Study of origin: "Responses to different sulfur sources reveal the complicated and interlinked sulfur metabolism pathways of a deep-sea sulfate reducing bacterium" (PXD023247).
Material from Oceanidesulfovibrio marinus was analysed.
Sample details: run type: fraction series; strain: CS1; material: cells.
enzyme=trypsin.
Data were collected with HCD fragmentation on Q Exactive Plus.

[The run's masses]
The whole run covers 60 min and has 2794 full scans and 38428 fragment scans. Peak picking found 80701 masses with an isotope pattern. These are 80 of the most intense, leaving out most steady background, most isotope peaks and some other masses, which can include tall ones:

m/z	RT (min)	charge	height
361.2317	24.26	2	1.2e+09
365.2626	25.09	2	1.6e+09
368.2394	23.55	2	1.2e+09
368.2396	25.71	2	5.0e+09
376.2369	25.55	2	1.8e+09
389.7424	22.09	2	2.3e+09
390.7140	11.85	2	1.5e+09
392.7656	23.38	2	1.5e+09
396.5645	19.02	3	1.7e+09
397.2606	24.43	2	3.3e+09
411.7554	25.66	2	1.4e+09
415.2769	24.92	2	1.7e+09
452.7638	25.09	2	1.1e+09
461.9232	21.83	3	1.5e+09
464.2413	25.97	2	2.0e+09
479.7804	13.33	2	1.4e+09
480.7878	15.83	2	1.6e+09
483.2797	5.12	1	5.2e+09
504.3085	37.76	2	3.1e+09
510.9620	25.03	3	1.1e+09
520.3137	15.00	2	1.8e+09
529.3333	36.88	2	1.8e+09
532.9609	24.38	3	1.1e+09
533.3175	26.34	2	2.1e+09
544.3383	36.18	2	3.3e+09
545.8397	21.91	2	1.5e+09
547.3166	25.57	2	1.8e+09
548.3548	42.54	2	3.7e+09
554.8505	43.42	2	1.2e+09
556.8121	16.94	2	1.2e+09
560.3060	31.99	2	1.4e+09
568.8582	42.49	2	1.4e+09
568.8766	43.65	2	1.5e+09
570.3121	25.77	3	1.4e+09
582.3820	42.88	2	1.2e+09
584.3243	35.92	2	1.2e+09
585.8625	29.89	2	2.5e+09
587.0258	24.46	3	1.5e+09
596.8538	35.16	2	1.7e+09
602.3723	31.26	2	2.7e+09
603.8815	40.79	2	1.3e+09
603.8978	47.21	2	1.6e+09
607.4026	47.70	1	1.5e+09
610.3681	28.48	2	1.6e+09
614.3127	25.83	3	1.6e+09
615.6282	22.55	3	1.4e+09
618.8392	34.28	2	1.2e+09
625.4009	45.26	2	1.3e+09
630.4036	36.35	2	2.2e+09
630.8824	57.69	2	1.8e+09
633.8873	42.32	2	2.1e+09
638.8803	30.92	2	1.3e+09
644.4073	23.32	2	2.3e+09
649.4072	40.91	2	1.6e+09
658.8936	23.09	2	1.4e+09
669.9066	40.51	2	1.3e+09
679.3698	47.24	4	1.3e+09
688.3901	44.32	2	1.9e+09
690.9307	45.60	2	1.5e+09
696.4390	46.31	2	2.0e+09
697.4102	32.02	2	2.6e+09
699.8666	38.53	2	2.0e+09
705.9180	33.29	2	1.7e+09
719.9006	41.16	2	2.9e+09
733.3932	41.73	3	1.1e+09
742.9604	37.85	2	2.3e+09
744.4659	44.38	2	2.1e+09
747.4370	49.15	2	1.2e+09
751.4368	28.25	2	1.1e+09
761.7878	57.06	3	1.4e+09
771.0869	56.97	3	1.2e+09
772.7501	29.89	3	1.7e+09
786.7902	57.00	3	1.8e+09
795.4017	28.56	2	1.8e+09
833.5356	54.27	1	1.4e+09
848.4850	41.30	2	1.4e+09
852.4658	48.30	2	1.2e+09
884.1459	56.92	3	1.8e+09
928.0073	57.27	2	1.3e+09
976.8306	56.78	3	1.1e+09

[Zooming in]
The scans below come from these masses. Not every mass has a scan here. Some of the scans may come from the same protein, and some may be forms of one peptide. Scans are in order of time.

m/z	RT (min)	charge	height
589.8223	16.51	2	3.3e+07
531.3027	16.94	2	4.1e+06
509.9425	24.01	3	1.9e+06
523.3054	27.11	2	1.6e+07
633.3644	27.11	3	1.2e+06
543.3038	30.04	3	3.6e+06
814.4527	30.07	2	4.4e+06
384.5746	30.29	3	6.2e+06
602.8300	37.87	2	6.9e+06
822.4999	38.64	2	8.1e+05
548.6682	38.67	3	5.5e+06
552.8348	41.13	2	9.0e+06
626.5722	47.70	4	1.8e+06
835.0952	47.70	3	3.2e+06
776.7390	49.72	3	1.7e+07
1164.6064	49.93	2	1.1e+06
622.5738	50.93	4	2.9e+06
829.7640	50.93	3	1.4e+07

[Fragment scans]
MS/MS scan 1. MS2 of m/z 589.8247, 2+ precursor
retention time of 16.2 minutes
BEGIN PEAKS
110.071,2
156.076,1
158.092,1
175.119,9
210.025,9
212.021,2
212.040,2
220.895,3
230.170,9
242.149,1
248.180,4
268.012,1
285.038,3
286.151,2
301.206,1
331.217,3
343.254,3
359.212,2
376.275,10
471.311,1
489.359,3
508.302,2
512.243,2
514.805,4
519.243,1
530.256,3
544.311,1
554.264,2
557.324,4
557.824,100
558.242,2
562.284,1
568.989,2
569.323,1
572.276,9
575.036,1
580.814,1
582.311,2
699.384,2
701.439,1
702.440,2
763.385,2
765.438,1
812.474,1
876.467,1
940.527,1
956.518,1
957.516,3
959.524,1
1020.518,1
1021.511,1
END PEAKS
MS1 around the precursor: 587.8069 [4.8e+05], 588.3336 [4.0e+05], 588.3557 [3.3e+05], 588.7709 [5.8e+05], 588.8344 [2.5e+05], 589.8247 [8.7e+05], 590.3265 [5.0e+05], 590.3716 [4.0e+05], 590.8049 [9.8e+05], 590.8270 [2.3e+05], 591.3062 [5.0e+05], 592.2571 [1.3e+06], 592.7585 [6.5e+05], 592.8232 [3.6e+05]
Fragment matches: 175.119 = y1+ +R; 359.212 = b1+ +(+229.16)-E; 763.385 = b5+; 876.467 = b6+ +L; 158.092 = y1-NH3+; 286.151 = y2-NH3+; 699.384 = b5-CH4SO+; 812.474 = b6-CH4SO+; 940.527 = b7-CH4SO+; 331.217 = a1+; 557.824 = precursor-CH4SO++; 580.814 = precursor-H2O++; 230.170 = tag ion
Top hit: (+229.16)-EM(+15.99)ASVLQR
Match probability: 0.90
From: YhaN AAA domain-containing protein (E8L03_10990, A0ABX6NFP3)

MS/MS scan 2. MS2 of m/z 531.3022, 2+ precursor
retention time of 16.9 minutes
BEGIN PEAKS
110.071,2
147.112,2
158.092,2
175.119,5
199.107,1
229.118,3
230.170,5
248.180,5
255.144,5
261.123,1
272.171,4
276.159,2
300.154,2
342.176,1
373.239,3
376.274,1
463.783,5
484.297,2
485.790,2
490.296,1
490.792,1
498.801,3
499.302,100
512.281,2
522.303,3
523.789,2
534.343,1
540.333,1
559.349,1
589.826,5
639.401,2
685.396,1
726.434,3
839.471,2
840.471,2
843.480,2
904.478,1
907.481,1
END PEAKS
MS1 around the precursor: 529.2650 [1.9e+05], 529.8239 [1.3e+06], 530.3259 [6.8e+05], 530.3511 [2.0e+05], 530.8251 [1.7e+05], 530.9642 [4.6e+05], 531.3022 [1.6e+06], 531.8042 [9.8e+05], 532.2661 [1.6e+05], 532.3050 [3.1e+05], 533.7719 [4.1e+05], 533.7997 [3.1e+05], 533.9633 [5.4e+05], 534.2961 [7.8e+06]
Fragment matches: 175.119 = y1+ +R; 272.171 = y2+ +P; 685.396 = y6+; 158.092 = y1-NH3+; 255.144 = y2-NH3+; 342.176 = y3-NH3+; 540.333 = b3-CH4SO+; 639.401 = b4-CH4SO+; 726.434 = b5-CH4SO+; 499.302 = precursor-CH4SO++; 522.303 = precursor-H2O++; 230.170 = tag ion
Top hit: (+229.16)-M(+15.99)NLVSPR
Match probability: 0.90
From: D-alanyl-D-alanine carboxypeptidase/D-alanyl-D-alanine-endopeptidase (dacB, A0ABX6NGR9)

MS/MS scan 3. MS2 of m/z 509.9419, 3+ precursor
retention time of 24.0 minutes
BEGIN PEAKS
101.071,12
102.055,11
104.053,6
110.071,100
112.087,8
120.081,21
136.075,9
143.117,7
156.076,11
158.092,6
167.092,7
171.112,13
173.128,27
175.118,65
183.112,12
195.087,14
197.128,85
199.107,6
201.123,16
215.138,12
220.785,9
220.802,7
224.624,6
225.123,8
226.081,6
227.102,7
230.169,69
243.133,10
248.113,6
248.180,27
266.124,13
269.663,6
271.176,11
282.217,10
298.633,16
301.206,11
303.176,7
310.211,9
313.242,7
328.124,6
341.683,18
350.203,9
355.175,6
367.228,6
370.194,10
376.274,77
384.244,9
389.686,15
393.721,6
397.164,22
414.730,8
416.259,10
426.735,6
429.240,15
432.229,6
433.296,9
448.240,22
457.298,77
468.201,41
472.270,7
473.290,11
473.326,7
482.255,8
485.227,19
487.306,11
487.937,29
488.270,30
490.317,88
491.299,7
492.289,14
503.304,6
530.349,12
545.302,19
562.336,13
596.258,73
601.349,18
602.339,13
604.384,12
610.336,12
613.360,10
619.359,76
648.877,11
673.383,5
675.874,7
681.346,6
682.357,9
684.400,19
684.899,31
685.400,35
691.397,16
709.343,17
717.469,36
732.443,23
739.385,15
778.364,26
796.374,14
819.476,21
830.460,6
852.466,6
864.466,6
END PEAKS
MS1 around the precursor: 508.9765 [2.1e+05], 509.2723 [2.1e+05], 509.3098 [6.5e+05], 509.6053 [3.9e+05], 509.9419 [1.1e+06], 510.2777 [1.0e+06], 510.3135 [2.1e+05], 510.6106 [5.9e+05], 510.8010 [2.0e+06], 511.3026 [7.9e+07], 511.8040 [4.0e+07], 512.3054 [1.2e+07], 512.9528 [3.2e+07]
Fragment matches: 376.274 = y1+ +K(+229.16); 490.317 = y2+ +N; 619.359 = y3+ +E; 732.443 = y4+ +L; 819.476 = y5+ +S; 195.087 = b2+ +HG; 266.124 = b3+ +A; 397.164 = b4+ +M; 468.201 = b5+ +A; 596.258 = b6+ +Q; 298.633 = b6++; 709.343 = b7+ +L; 355.175 = b7++; 796.374 = b8+ +S; 473.290 = y2-NH3+; 601.349 = y3-H2O+; 248.113 = b3-H2O+; 778.364 = b8-H2O+; 389.686 = b8-H2O++; 167.092 = a2+; 681.346 = a7+; 101.071 = Q immonium; 102.055 = E immonium; 104.053 = M immonium; 110.071 = H immonium; 230.169 = tag ion
Top hit: HGAMAQLSLENK(+229.16)
Match probability: 0.99
From: Dihydroorotate dehydrogenase electron transfer subunit (DQK91_20005, A0A6P1ZAX2)

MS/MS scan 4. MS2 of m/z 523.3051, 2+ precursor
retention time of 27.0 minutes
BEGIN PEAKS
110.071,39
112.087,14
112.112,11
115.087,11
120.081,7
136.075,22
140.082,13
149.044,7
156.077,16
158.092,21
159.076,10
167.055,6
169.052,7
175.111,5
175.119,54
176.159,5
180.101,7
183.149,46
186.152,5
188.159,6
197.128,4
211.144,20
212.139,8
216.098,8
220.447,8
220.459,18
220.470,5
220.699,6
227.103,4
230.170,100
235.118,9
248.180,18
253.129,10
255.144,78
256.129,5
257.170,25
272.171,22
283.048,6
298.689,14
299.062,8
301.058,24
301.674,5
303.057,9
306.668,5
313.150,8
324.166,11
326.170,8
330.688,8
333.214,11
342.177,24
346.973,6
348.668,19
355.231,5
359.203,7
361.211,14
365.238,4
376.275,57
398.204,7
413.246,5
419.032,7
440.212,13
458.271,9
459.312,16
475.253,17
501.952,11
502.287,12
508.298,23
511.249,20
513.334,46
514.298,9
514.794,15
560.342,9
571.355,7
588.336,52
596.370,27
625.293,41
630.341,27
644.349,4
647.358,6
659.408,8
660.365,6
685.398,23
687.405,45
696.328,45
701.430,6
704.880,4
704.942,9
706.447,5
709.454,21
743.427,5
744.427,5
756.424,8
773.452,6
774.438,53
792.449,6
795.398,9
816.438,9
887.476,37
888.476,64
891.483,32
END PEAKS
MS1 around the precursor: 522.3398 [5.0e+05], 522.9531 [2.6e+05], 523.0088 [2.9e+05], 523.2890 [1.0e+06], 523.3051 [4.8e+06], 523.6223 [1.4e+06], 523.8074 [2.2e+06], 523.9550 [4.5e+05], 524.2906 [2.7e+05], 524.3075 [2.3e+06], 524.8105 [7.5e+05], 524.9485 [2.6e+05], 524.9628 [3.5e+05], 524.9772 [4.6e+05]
Against scan 2, the neutral mass is about 15.99 Da lighter. Shared peaks include that scan's y1+, y2+ and y6+.
Fragment matches: 175.119 = y1+ +R; 272.171 = y2+ +P; 359.203 = y3+ +S; 458.271 = y4+ +V; 571.355 = y5+ +L; 685.398 = y6+ +N; 361.211 = b1+ +(+229.16)-M; 475.253 = b2+ +N; 588.336 = b3+ +L; 687.405 = b4+ +V; 774.438 = b5+ +S; 158.092 = y1-NH3+; 255.144 = y2-NH3+; 342.177 = y3-NH3+; 756.424 = b5-H2O+; 333.214 = a1+; 560.342 = a3+; 659.408 = a4+; 514.298 = precursor-H2O++; 514.794 = precursor-NH3++; 112.087 = R-NH3 immonium; 230.170 = tag ion
Top hit: (+229.16)-MNLVSPR
Match probability: 0.99
From: D-alanyl-D-alanine carboxypeptidase/D-alanyl-D-alanine-endopeptidase (dacB, A0ABX6NGR9)

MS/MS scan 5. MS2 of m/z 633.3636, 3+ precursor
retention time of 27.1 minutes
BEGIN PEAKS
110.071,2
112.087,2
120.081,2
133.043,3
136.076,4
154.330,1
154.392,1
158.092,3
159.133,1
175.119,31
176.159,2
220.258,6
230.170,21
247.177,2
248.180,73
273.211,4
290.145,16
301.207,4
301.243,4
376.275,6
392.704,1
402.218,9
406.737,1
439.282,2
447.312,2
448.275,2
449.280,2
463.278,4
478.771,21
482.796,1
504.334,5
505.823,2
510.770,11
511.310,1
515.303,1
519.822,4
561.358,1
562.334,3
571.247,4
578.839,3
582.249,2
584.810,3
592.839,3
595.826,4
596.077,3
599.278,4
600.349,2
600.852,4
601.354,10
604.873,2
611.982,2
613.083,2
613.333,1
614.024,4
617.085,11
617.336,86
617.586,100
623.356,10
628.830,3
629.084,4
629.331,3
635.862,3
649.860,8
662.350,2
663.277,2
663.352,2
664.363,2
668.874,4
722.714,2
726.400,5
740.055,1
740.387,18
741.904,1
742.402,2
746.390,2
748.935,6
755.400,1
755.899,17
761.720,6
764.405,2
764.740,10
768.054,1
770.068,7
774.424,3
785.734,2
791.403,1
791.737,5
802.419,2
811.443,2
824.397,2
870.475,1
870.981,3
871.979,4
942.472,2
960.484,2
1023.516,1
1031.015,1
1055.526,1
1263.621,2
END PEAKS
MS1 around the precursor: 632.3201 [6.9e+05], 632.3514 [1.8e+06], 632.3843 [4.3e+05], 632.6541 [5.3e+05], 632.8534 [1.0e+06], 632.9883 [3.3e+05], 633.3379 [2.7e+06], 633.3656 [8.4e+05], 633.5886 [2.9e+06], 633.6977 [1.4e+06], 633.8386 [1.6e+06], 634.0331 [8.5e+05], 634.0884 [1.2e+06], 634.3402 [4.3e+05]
Fragment matches: 376.275 = y1+ +K(+229.16); 562.334 = y3+ +GE; 774.424 = y5+ +PD; 515.303 = y7++ +VR; 748.935 = y12++; 402.218 = b2+ +(+229.16)-GD; 668.874 = b11++; 112.087 = R-NH3 immonium; 230.170 = tag ion
Top hit: (+229.16)-GDPVLTGVRPDGEK(+229.16)
Match probability: 0.90
From: YhaN AAA domain-containing protein (E8L03_10990, A0ABX6NFP3)
Probable second peptide in the scan: (+229.16)-IGDETGASIC(+57.02)C(+57.02)GAK(+229.16) (3+), giving 447.312 = y2+; 504.334 = y3+; 664.363 = y4+; 802.419 = b6+; 824.397 = y5+; 960.484 = b8+

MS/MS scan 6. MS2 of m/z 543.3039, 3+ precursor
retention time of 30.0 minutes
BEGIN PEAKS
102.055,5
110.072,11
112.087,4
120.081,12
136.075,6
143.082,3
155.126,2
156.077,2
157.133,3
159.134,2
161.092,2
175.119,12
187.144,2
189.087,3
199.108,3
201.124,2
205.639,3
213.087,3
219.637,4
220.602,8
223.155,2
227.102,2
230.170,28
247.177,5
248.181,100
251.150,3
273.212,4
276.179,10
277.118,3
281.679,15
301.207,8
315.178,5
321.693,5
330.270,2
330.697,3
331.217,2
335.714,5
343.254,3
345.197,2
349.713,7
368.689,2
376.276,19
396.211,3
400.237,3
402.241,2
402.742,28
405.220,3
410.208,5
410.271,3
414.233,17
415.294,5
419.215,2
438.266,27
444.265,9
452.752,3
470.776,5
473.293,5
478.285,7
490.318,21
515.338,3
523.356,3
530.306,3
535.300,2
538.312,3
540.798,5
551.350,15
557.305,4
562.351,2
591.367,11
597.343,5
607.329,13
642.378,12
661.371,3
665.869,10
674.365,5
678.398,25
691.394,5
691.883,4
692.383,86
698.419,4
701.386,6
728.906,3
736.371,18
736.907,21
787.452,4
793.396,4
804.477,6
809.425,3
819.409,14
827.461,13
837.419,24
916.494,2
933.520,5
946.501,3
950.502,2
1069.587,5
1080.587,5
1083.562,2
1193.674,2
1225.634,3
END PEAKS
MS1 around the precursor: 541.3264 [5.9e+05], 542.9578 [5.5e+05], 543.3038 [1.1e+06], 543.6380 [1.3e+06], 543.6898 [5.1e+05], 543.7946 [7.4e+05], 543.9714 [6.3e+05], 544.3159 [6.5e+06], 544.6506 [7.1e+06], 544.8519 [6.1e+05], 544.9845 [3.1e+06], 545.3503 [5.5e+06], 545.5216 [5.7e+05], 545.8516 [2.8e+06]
Fragment matches: 376.276 = y1+ +K(+229.16); 490.318 = y2+ +N; 591.367 = y3+ +T; 678.398 = y4+ +S; 331.217 = b1+ +(+229.16)-T; 478.285 = b2+ +F; 607.329 = b3+ +E; 736.371 = b4+ +E; 837.419 = b5+ +T; 950.502 = b6+ +I; 473.293 = y2-NH3+; 661.371 = y4-NH3+; 330.697 = y4-H2O++; 819.409 = b5-H2O+; 809.425 = a5+; 102.055 = E immonium; 120.081 = F immonium; 230.170 = tag ion
Top hit: (+229.16)-TFEETISTNK(+229.16)
Match probability: 0.99
From: YhaN AAA domain-containing protein (E8L03_10990, A0ABX6NFP3)

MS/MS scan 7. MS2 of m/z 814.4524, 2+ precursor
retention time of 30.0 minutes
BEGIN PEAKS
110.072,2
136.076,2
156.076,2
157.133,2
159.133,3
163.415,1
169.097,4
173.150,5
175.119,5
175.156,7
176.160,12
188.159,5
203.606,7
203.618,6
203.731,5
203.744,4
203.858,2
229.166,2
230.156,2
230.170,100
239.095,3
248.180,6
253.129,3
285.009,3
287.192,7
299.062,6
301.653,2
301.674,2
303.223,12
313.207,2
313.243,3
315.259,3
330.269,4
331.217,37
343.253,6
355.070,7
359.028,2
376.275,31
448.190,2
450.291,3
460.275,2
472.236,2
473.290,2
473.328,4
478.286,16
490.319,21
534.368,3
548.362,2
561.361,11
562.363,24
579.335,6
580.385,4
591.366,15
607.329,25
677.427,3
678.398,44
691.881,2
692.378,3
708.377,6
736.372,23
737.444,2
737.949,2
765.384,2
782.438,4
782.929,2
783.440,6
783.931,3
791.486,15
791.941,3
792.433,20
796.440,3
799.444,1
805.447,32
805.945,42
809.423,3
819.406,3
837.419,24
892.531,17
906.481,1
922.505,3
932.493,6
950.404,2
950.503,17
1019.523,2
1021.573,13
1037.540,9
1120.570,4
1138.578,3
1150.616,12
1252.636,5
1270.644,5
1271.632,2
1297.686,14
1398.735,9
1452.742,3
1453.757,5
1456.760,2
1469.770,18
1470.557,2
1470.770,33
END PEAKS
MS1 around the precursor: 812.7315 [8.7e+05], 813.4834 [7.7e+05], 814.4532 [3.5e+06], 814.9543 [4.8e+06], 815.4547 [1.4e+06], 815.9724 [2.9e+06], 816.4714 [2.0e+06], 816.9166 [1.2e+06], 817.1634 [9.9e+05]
The same neutral mass as scan 6, at another charge and at about the same time. Recurring here: scan 6's b3+, b4+, b5+, b6+, y1+, y2+, y3+ and y4+.
Fragment matches: 376.275 = y1+ +K(+229.16); 490.319 = y2+ +N; 591.366 = y3+ +T; 678.398 = y4+ +S; 791.486 = y5+ +I; 892.531 = y6+ +T; 1021.573 = y7+ +E; 1150.616 = y8+ +E; 1297.686 = y9+ +F; 331.217 = b1+ +(+229.16)-T; 478.286 = b2+ +F; 607.329 = b3+ +E; 736.372 = b4+ +E; 837.419 = b5+ +T; 950.503 = b6+ +I; 1037.540 = b7+ +S; 1138.578 = b8+ +T; 1252.636 = b9+ +N; 473.290 = y2-NH3+; 460.275 = b2-H2O+; 819.406 = b5-H2O+; 932.493 = b6-H2O+; 1019.523 = b7-H2O+; 1120.570 = b8-H2O+; 303.223 = a1+; 450.291 = a2+; 579.335 = a3+; 708.377 = a4+; 809.423 = a5+; 922.505 = a6+; 805.447 = precursor-H2O++; 230.170 = tag ion; 805.945 = precursor-H2O++ isotope
Top hit: (+229.16)-TFEETISTNK(+229.16)
Match probability: 0.99
From: YhaN AAA domain-containing protein (E8L03_10990, A0ABX6NFP3)

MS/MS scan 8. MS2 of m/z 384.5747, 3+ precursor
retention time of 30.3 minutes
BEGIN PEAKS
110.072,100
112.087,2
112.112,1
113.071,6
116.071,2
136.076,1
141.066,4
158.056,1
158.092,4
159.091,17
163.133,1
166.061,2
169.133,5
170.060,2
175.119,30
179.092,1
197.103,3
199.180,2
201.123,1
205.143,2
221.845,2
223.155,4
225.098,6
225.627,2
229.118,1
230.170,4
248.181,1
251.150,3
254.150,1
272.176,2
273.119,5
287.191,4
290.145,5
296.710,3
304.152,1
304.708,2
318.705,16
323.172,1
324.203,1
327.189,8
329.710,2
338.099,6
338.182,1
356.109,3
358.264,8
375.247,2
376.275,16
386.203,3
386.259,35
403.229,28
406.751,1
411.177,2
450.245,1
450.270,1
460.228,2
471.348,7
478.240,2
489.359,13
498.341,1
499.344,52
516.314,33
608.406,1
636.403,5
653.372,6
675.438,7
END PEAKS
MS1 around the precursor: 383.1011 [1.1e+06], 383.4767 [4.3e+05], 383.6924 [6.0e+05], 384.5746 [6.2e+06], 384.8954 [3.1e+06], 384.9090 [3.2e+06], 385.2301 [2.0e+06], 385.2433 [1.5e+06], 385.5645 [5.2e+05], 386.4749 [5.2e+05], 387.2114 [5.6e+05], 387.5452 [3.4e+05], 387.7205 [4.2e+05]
Fragment matches: 175.119 = y1+ +R; 290.145 = y2+ +D; 403.229 = y3+ +L; 516.314 = y4+ +I; 653.372 = y5+ +H; 327.189 = y5++; 287.191 = b1+ +(+229.16)-G; 386.259 = b2+ +V; 499.344 = b3+ +I; 636.403 = b4+ +H; 318.705 = b4++; 375.247 = b5++ +I; 158.092 = y1-NH3+; 273.119 = y2-NH3+; 386.203 = y3-NH3+; 358.264 = a2+; 471.348 = a3+; 608.406 = a4+; 201.123 = LD-CO internal; 223.155 = IH-CO internal; 229.118 = LD internal; 251.150 = IH internal; 110.072 = H immonium; 112.087 = R-NH3 immonium; 230.170 = tag ion
Top hit: (+229.16)-GVIHILDR
Match probability: 0.99
From: Uncharacterized protein (E8L03_12425, A0ABX6NGD2)

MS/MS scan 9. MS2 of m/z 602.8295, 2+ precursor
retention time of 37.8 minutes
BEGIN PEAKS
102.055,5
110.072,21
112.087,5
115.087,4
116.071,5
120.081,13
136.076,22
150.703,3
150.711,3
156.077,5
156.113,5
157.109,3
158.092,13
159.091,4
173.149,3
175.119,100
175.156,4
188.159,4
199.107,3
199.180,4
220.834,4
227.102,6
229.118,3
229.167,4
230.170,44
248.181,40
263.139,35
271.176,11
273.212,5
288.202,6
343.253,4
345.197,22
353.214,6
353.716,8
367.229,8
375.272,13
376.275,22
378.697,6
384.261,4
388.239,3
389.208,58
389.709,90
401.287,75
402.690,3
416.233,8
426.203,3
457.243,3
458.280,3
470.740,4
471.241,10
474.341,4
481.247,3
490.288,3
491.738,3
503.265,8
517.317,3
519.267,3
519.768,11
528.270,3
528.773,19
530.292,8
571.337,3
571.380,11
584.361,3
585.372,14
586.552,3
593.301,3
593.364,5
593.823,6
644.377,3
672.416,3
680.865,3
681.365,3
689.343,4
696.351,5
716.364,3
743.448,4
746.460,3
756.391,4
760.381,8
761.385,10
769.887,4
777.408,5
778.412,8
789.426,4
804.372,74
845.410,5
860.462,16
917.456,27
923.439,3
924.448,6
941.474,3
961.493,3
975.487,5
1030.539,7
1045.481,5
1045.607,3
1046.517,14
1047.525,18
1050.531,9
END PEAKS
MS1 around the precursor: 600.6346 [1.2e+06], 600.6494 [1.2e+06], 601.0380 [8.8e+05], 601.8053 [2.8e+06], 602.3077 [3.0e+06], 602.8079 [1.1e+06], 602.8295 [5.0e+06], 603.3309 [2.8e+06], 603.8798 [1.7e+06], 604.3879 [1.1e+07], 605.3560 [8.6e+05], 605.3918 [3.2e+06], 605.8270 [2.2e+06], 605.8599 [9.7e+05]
Fragment matches: 175.119 = y1+ +R; 288.202 = y2+ +I; 401.287 = y3+ +L; 789.426 = y6+ +SWD; 860.462 = y7+ +A; 345.197 = b1+ +(+229.16)-D; 416.233 = b2+ +A; 503.265 = b3+ +S; 689.343 = b4+ +W; 804.372 = b5+ +D; 917.456 = b6+ +L; 1030.539 = b7+ +I; 157.109 = y1-H2O+; 158.092 = y1-NH3+; 271.176 = y2-NH3+; 384.261 = y3-NH3+; 388.239 = a2+; 593.823 = precursor-H2O++; 112.087 = R-NH3 immonium; 159.091 = W immonium; 230.170 = tag ion
Top hit: (+229.16)-DASWDLIR
Match probability: 0.99
From: YhaN AAA domain-containing protein (E8L03_10990, A0ABX6NFP3)

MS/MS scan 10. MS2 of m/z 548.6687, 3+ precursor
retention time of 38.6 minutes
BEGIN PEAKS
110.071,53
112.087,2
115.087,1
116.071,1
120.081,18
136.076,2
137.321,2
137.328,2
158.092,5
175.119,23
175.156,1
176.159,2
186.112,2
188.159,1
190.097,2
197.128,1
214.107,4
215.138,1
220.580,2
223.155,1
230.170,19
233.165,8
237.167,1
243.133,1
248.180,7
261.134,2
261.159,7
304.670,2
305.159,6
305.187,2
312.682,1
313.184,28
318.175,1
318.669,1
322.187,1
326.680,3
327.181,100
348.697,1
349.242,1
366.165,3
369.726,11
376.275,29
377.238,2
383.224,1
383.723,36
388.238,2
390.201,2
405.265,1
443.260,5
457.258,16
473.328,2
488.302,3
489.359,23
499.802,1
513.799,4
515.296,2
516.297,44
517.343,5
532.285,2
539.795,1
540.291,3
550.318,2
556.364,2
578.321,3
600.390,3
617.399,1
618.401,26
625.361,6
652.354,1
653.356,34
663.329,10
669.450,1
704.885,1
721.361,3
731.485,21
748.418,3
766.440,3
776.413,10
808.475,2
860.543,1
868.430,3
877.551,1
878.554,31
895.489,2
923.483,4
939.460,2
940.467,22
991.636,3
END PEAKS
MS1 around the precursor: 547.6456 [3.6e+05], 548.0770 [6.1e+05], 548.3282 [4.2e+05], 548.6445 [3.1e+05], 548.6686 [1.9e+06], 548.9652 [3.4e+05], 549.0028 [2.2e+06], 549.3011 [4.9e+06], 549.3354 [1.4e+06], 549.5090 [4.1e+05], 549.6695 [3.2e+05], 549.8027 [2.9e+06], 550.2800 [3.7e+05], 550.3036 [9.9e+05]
Fragment matches: 376.275 = y1+ +K(+229.16); 489.359 = y2+ +L; 618.401 = y3+ +E; 731.485 = y4+ +L; 878.554 = y5+ +F; 991.636 = y6+ +I; 388.238 = b2+ +(+229.16)-TG; 516.297 = b3+ +Q; 653.356 = b4+ +H; 327.181 = b4++; 766.440 = b5+ +I; 383.723 = b5++; 457.258 = b6++ +F; 513.799 = b7++ +L; 578.321 = b8++ +E; 600.390 = y3-H2O+; 860.543 = y5-H2O+; 318.175 = b4-H2O++; 318.669 = b4-NH3++; 895.489 = b6-H2O+; 488.302 = a3+; 625.361 = a4+; 215.138 = LE-CO internal; 233.165 = IF-CO internal; 243.133 = LE internal; 261.159 = IF internal; 390.201 = FLE internal; 110.071 = H immonium; 120.081 = F immonium; 230.170 = tag ion
Top hit: (+229.16)-TGQHIFLELK(+229.16)
Match probability: 0.99
From: Holliday junction branch migration complex subunit RuvA (ruvA, A0ABX6NKR4)

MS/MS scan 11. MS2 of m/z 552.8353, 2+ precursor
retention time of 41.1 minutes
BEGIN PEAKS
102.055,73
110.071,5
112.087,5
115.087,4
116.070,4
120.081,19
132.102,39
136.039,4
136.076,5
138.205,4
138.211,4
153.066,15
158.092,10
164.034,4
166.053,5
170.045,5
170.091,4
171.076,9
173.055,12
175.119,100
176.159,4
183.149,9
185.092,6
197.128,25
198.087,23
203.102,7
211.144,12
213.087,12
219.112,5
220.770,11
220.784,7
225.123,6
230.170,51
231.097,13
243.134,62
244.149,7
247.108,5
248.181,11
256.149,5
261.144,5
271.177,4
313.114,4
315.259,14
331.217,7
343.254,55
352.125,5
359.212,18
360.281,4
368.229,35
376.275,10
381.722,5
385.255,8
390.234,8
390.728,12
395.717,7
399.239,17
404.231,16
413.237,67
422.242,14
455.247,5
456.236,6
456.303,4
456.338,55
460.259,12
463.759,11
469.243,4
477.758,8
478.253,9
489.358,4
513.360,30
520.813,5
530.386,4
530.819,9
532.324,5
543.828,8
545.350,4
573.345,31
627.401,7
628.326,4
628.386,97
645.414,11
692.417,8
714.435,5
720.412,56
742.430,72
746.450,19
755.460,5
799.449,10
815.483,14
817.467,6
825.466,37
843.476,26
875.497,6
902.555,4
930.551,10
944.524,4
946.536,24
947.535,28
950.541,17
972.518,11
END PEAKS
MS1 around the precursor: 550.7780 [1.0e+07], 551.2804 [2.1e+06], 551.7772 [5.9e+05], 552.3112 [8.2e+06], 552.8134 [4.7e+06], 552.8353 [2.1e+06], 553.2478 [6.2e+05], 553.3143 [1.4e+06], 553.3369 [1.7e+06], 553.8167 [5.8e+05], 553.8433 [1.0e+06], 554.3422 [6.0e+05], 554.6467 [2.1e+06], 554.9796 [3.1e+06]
Fragment matches: 175.119 = y1+ +R; 385.255 = y3+ +PL; 532.324 = y4+ +F; 645.414 = y5+ +L; 746.450 = y6+ +T; 359.212 = b1+ +(+229.16)-E; 460.259 = b2+ +T; 573.345 = b3+ +L; 720.412 = b4+ +F; 817.467 = b5+ +P; 930.551 = b6+ +L; 158.092 = y1-NH3+; 271.177 = y2-NH3+; 368.229 = y3-NH3+; 628.386 = y5-NH3+; 799.449 = b5-H2O+; 331.217 = a1+; 545.350 = a3+; 692.417 = a4+; 902.555 = a6+; 543.828 = precursor-H2O++; 102.055 = E immonium; 112.087 = R-NH3 immonium; 120.081 = F immonium; 230.170 = tag ion
Top hit: (+229.16)-ETLFPLR
Match probability: 0.99
From: Uncharacterized protein (E8L03_12425, A0ABX6NGD2)

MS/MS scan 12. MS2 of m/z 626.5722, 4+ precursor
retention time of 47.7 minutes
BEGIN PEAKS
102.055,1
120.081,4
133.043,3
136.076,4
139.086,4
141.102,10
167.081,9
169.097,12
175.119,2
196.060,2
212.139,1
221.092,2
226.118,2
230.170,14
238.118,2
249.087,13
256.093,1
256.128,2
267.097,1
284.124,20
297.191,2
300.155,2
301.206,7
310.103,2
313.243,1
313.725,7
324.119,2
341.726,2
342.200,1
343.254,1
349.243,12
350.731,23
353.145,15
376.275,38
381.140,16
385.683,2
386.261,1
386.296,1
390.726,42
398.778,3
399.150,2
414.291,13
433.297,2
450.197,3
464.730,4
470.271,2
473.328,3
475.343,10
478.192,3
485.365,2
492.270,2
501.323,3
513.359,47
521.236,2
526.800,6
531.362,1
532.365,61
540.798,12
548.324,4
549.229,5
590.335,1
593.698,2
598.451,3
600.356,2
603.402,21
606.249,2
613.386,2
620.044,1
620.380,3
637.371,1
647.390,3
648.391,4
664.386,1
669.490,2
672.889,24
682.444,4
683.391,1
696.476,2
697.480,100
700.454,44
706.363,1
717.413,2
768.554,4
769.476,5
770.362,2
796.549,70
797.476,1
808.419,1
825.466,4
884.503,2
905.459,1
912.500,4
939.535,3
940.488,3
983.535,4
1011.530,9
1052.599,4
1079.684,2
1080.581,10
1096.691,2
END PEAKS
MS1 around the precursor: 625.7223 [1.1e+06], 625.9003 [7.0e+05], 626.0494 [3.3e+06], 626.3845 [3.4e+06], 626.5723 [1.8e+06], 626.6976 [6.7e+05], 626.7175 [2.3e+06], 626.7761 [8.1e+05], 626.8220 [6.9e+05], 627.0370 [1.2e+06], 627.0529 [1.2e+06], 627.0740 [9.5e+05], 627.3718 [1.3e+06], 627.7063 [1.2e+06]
Fragment matches: 175.119 = y1+ +R; 770.362 = y6+; 385.683 = y6++; 501.323 = b3+ +(+229.16)-GTL; 648.391 = b4+ +F; 808.419 = b5+ +C(+57.02); 706.363 = y6-CH4SO+; 905.459 = y9-CH4SO+; 473.328 = a3+; 120.081 = F immonium; 133.043 = C(cam) immonium; 230.170 = tag ion
Top hit: (+229.16)-GTLFC(+57.02)VDAIQSLGAAPM(+15.99)DVHR
Match probability: 0.90
From: Aminotransferase class V-fold PLP-dependent enzyme (DQK91_08490, A0A6P1ZHF9)

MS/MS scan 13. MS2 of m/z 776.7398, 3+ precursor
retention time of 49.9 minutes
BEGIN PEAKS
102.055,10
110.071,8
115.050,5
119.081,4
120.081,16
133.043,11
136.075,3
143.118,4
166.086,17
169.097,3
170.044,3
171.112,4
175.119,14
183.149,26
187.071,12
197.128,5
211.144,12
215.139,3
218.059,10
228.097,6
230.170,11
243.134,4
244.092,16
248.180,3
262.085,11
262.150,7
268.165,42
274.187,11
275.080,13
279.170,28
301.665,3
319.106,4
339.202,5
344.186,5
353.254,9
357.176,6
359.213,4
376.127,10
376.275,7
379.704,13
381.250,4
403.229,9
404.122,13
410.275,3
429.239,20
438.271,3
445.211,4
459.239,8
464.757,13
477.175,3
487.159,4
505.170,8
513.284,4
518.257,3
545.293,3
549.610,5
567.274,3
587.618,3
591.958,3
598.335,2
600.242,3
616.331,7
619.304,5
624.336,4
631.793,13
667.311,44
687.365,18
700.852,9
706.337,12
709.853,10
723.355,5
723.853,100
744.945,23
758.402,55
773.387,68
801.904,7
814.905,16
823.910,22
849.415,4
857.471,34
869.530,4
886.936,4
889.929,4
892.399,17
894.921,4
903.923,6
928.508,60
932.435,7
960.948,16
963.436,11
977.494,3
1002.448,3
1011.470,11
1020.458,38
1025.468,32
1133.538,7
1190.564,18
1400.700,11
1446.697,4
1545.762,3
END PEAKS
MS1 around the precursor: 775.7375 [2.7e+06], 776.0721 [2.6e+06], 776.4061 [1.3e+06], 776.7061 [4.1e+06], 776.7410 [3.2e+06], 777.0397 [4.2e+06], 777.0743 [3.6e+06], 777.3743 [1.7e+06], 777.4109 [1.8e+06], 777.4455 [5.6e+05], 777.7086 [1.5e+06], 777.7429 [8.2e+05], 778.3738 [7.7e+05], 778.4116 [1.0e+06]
Fragment matches: 175.119 = y1+ +R; 274.187 = y2+ +V; 403.229 = y3+ +E; 518.257 = y4+ +D; 619.304 = y5+ +T; 706.337 = y6+ +S; 892.399 = y8+ +DA; 963.436 = y9+ +A; 1020.458 = y10+ +G; 1133.538 = y11+ +L; 567.274 = y11++; 1190.564 = y12+ +G; 1400.700 = y14+ +PL; 700.852 = y14++; 359.213 = b1+ +(+229.16)-E; 545.293 = b2+ +W; 616.331 = b3+ +A; 687.365 = b4+ +A; 758.402 = b5+ +A; 857.471 = b6+ +V; 928.508 = b7+ +A; 1002.448 = y10-H2O+; 244.092 = GAD internal; 268.165 = VAP internal; 339.202 = AVAP internal; 357.176 = LGAD internal; 381.250 = VAPL internal; 438.271 = PLGLG internal; 102.055 = E immonium; 230.170 = tag ion
Top hit: (+229.16)-EWAAAVAPLGLGADASTDEVR
Match probability: 0.99
From: YhaN AAA domain-containing protein (E8L03_10990, A0ABX6NFP3)

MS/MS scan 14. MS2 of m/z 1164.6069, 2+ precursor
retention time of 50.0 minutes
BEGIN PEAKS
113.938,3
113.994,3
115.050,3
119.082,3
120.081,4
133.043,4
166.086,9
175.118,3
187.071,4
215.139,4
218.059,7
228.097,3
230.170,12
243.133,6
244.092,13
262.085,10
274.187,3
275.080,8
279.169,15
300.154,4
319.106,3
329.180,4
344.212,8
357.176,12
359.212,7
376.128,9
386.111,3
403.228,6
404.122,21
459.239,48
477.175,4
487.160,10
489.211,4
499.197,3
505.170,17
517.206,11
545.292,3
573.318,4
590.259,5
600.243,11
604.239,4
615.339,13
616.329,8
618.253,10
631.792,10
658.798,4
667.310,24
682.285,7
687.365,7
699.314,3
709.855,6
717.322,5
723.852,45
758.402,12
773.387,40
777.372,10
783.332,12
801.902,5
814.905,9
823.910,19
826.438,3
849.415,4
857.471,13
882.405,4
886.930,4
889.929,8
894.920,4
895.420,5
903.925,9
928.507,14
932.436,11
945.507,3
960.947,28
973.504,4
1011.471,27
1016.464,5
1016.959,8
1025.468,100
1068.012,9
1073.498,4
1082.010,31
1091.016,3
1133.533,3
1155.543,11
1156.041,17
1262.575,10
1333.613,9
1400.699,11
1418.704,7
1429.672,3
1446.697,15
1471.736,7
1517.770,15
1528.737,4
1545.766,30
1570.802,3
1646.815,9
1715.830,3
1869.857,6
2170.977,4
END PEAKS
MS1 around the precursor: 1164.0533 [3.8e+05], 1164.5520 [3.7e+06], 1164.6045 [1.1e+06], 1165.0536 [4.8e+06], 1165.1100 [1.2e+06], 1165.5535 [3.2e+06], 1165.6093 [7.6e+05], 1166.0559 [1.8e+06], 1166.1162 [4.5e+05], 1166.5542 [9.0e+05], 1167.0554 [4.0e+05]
Same neutral mass as scan 13, at another charge and at about the same time. The peaks in common include scan 13's b5+, b6+, b7+, y1+, y2+, y3+, y11+ and y14+.
Fragment matches: 175.118 = y1+ +R; 274.187 = y2+ +V; 403.228 = y3+ +E; 777.372 = y7+; 1133.533 = y11+; 1400.699 = y14+ +PLG; 1471.736 = y15+ +A; 1570.802 = y16+ +V; 359.212 = b1+ +(+229.16)-E; 545.292 = b2+ +W; 616.329 = b3+ +A; 687.365 = b4+ +A; 758.402 = b5+ +A; 857.471 = b6+ +V; 928.507 = b7+ +A; 230.170 = tag ion
Top hit: (+229.16)-EWAAAVAPLGLGADASTDEVR
Match probability: 0.90
From: YhaN AAA domain-containing protein (E8L03_10990, A0ABX6NFP3)

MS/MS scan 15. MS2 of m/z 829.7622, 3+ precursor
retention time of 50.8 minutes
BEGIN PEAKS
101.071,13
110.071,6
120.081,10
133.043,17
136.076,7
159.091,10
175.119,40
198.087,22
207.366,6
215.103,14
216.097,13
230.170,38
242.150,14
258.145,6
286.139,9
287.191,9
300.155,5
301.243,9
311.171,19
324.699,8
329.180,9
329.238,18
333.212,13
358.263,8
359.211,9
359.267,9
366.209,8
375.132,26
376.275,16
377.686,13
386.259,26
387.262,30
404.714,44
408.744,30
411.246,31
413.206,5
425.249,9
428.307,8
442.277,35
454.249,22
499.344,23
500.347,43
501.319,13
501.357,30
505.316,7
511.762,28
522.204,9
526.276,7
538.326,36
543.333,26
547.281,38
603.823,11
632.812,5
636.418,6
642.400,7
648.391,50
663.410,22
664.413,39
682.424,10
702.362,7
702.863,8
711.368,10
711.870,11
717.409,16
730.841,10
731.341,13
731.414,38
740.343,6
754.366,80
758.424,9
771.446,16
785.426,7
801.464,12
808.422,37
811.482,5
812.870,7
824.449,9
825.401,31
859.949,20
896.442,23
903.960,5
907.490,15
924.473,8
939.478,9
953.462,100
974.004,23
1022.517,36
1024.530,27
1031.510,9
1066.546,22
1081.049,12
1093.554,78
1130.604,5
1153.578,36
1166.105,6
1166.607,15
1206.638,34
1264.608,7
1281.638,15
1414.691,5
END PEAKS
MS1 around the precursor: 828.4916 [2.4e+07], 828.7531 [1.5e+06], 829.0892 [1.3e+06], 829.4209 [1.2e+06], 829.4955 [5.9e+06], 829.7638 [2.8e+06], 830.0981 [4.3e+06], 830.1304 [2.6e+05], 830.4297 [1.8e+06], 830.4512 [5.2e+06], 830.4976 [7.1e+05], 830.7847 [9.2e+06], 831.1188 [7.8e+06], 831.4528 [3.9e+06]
Compared with scan 12, the neutral mass is about 15.99 Da lighter. Shared peaks include that scan's b3+, b4+, b5+ and y1+. Moved by the same mass, divided by the ion's charge: that scan's y6+ to 754.366, y6++ to 377.686.
Fragment matches: 175.119 = y1+ +R; 411.246 = y3+ +VH; 526.276 = y4+ +D; 754.366 = y6+ +PM; 377.686 = y6++; 825.401 = y7+ +A; 413.206 = y7++; 896.442 = y8+ +A; 953.462 = y9+ +G; 1066.546 = y10+ +L; 1153.578 = y11+ +S; 1281.638 = y12+ +Q; 287.191 = b1+ +(+229.16)-G; 501.319 = b3+ +TL; 648.391 = b4+ +F; 808.422 = b5+ +C(+57.02); 907.490 = b6+ +V; 1022.517 = b7+ +D; 1093.554 = b8+ +A; 1206.638 = b9+ +I; 1264.608 = y12-NH3+; 632.812 = y12-NH3++; 242.150 = LGA internal; 258.145 = SLG internal; 286.139 = VDA internal; 300.155 = DAI internal; 311.171 = IQS-H2O internal; 329.180 = IQS internal; 375.132 = C(+57.02)VD internal; 522.204 = FC(+57.02)VD internal; 101.071 = Q immonium; 110.071 = H immonium; 120.081 = F immonium; 133.043 = C(cam) immonium; 230.170 = tag ion
Top hit: (+229.16)-GTLFC(+57.02)VDAIQSLGAAPMDVHR
Match probability: 0.99
From: Aminotransferase class V-fold PLP-dependent enzyme (DQK91_08490, A0A6P1ZHF9)

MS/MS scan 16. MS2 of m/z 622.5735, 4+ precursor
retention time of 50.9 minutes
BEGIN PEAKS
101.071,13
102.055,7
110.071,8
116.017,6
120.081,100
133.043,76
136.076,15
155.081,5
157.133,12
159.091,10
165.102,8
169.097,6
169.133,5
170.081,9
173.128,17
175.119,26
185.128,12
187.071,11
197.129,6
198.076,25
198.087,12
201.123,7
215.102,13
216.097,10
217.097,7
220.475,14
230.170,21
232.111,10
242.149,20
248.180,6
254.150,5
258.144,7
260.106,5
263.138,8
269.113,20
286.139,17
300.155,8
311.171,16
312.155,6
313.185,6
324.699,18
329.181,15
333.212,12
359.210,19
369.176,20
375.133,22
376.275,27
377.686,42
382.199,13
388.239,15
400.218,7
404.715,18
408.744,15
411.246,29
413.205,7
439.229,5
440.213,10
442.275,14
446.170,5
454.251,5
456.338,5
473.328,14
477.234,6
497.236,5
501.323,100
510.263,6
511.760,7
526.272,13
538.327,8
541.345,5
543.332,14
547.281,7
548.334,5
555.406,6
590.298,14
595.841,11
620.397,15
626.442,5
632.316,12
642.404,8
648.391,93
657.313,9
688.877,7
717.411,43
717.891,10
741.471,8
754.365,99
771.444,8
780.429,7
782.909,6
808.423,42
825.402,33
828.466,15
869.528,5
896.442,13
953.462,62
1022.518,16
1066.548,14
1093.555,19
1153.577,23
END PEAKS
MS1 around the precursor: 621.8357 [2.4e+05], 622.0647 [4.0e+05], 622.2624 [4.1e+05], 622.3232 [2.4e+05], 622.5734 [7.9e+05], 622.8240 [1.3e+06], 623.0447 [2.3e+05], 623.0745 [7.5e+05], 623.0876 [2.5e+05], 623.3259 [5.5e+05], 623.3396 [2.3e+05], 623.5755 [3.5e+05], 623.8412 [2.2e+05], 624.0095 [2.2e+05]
The same neutral mass as scan 15, at another charge and at about the same time. Recurring here: scan 15's y6+, y6++, y7+, y7++, y8+, y9+, y10+ and y11+.
Fragment matches: 175.119 = y1+ +R; 411.246 = y3+ +VH; 526.272 = y4+ +D; 657.313 = y5+ +M; 754.365 = y6+ +P; 377.686 = y6++; 825.402 = y7+ +A; 413.205 = y7++; 896.442 = y8+ +A; 953.462 = y9+ +G; 477.234 = y9++; 1066.548 = y10+ +L; 1153.577 = y11+ +S; 388.239 = b2+ +(+229.16)-GT; 501.323 = b3+ +L; 648.391 = b4+ +F; 808.423 = b5+ +C(+57.02); 1022.518 = b7+ +VD; 1093.555 = b8+ +A; 369.176 = y6-NH3++; 440.213 = y8-NH3++; 632.316 = y12-H2O++; 473.328 = a3+; 620.397 = a4+; 780.429 = a5+; 157.133 = AI-CO internal; 169.097 = AP internal; 173.128 = SL-CO internal; 185.128 = AI internal; 187.071 = DA internal; 198.087 = QS-H2O internal; 201.123 = SL internal; 215.102 = VD internal; 216.097 = QS internal; 232.111 = C(+57.02)V-CO internal; 242.149 = IQ internal; 258.144 = SLG internal; 260.106 = C(+57.02)V internal; 286.139 = VDA internal; 300.155 = DAI internal; 311.171 = IQS-H2O internal; 313.185 = AIQ internal; 329.181 = IQS internal; 375.133 = C(+57.02)VD internal; 400.218 = AIQS internal; 446.170 = C(+57.02)VDA internal; 101.071 = Q immonium; 110.071 = H immonium; 120.081 = F immonium; 133.043 = C(cam) immonium; 230.170 = tag ion
Top hit: (+229.16)-GTLFC(+57.02)VDAIQSLGAAPMDVHR
Match probability: 0.99
From: Aminotransferase class V-fold PLP-dependent enzyme (DQK91_08490, A0A6P1ZHF9)

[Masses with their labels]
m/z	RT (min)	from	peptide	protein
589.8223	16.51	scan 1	(+229.16)-EM(+15.99)ASVLQR	YhaN AAA domain-containing protein (A0ABX6NFP3)
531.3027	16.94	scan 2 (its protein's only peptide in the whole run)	(+229.16)-M(+15.99)NLVSPR	dacB (rests on one peptide)
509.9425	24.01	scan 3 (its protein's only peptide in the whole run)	HGAMAQLSLENK(+229.16)	Dihydroorotate dehydrogenase electron transfer subunit (A0A6P1ZAX2) (rests on one peptide)
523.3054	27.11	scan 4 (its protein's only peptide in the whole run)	(+229.16)-MNLVSPR	dacB (rests on one peptide)
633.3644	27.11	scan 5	(+229.16)-GDPVLTGVRPDGEK(+229.16)	YhaN AAA domain-containing protein (A0ABX6NFP3)
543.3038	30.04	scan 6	(+229.16)-TFEETISTNK(+229.16)	YhaN AAA domain-containing protein (A0ABX6NFP3)
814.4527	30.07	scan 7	(+229.16)-TFEETISTNK(+229.16)	YhaN AAA domain-containing protein (A0ABX6NFP3)
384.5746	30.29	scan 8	(+229.16)-GVIHILDR	Uncharacterized protein (A0ABX6NGD2)
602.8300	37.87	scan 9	(+229.16)-DASWDLIR	YhaN AAA domain-containing protein (A0ABX6NFP3)
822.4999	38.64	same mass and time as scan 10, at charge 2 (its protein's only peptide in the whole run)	(+229.16)-TGQHIFLELK(+229.16)	ruvA (rests on one peptide)
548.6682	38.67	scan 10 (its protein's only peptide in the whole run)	(+229.16)-TGQHIFLELK(+229.16)	ruvA (rests on one peptide)
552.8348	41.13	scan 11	(+229.16)-ETLFPLR	Uncharacterized protein (A0ABX6NGD2)
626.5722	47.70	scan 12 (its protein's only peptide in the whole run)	(+229.16)-GTLFC(+57.02)VDAIQSLGAAPM(+15.99)DVHR	Aminotransferase class V-fold PLP-dependent enzyme (A0A6P1ZHF9) (rests on one peptide)
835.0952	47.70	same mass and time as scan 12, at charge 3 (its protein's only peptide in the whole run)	(+229.16)-GTLFC(+57.02)VDAIQSLGAAPM(+15.99)DVHR	Aminotransferase class V-fold PLP-dependent enzyme (A0A6P1ZHF9) (rests on one peptide)
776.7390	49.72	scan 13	(+229.16)-EWAAAVAPLGLGADASTDEVR	YhaN AAA domain-containing protein (A0ABX6NFP3)
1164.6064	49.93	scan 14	(+229.16)-EWAAAVAPLGLGADASTDEVR	YhaN AAA domain-containing protein (A0ABX6NFP3)
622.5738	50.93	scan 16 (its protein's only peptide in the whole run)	(+229.16)-GTLFC(+57.02)VDAIQSLGAAPMDVHR	Aminotransferase class V-fold PLP-dependent enzyme (A0A6P1ZHF9) (rests on one peptide)
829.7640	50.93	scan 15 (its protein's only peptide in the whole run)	(+229.16)-GTLFC(+57.02)VDAIQSLGAAPMDVHR	Aminotransferase class V-fold PLP-dependent enzyme (A0A6P1ZHF9) (rests on one peptide)

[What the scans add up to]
- Scans 1, 5, 6, 7, 9, 13 and 14: 5 peptides of YhaN AAA domain-containing protein (E8L03_10990, A0ABX6NFP3). These scans cover residues 754-761, 877-884, 956-965, 988-1008 and 1288-1301 of its 1393 residues.
- Scans 8 and 11: 2 peptides of Uncharacterized protein (E8L03_12425, A0ABX6NGD2). These scans cover residues 51-58 and 98-104 of its 165 residues.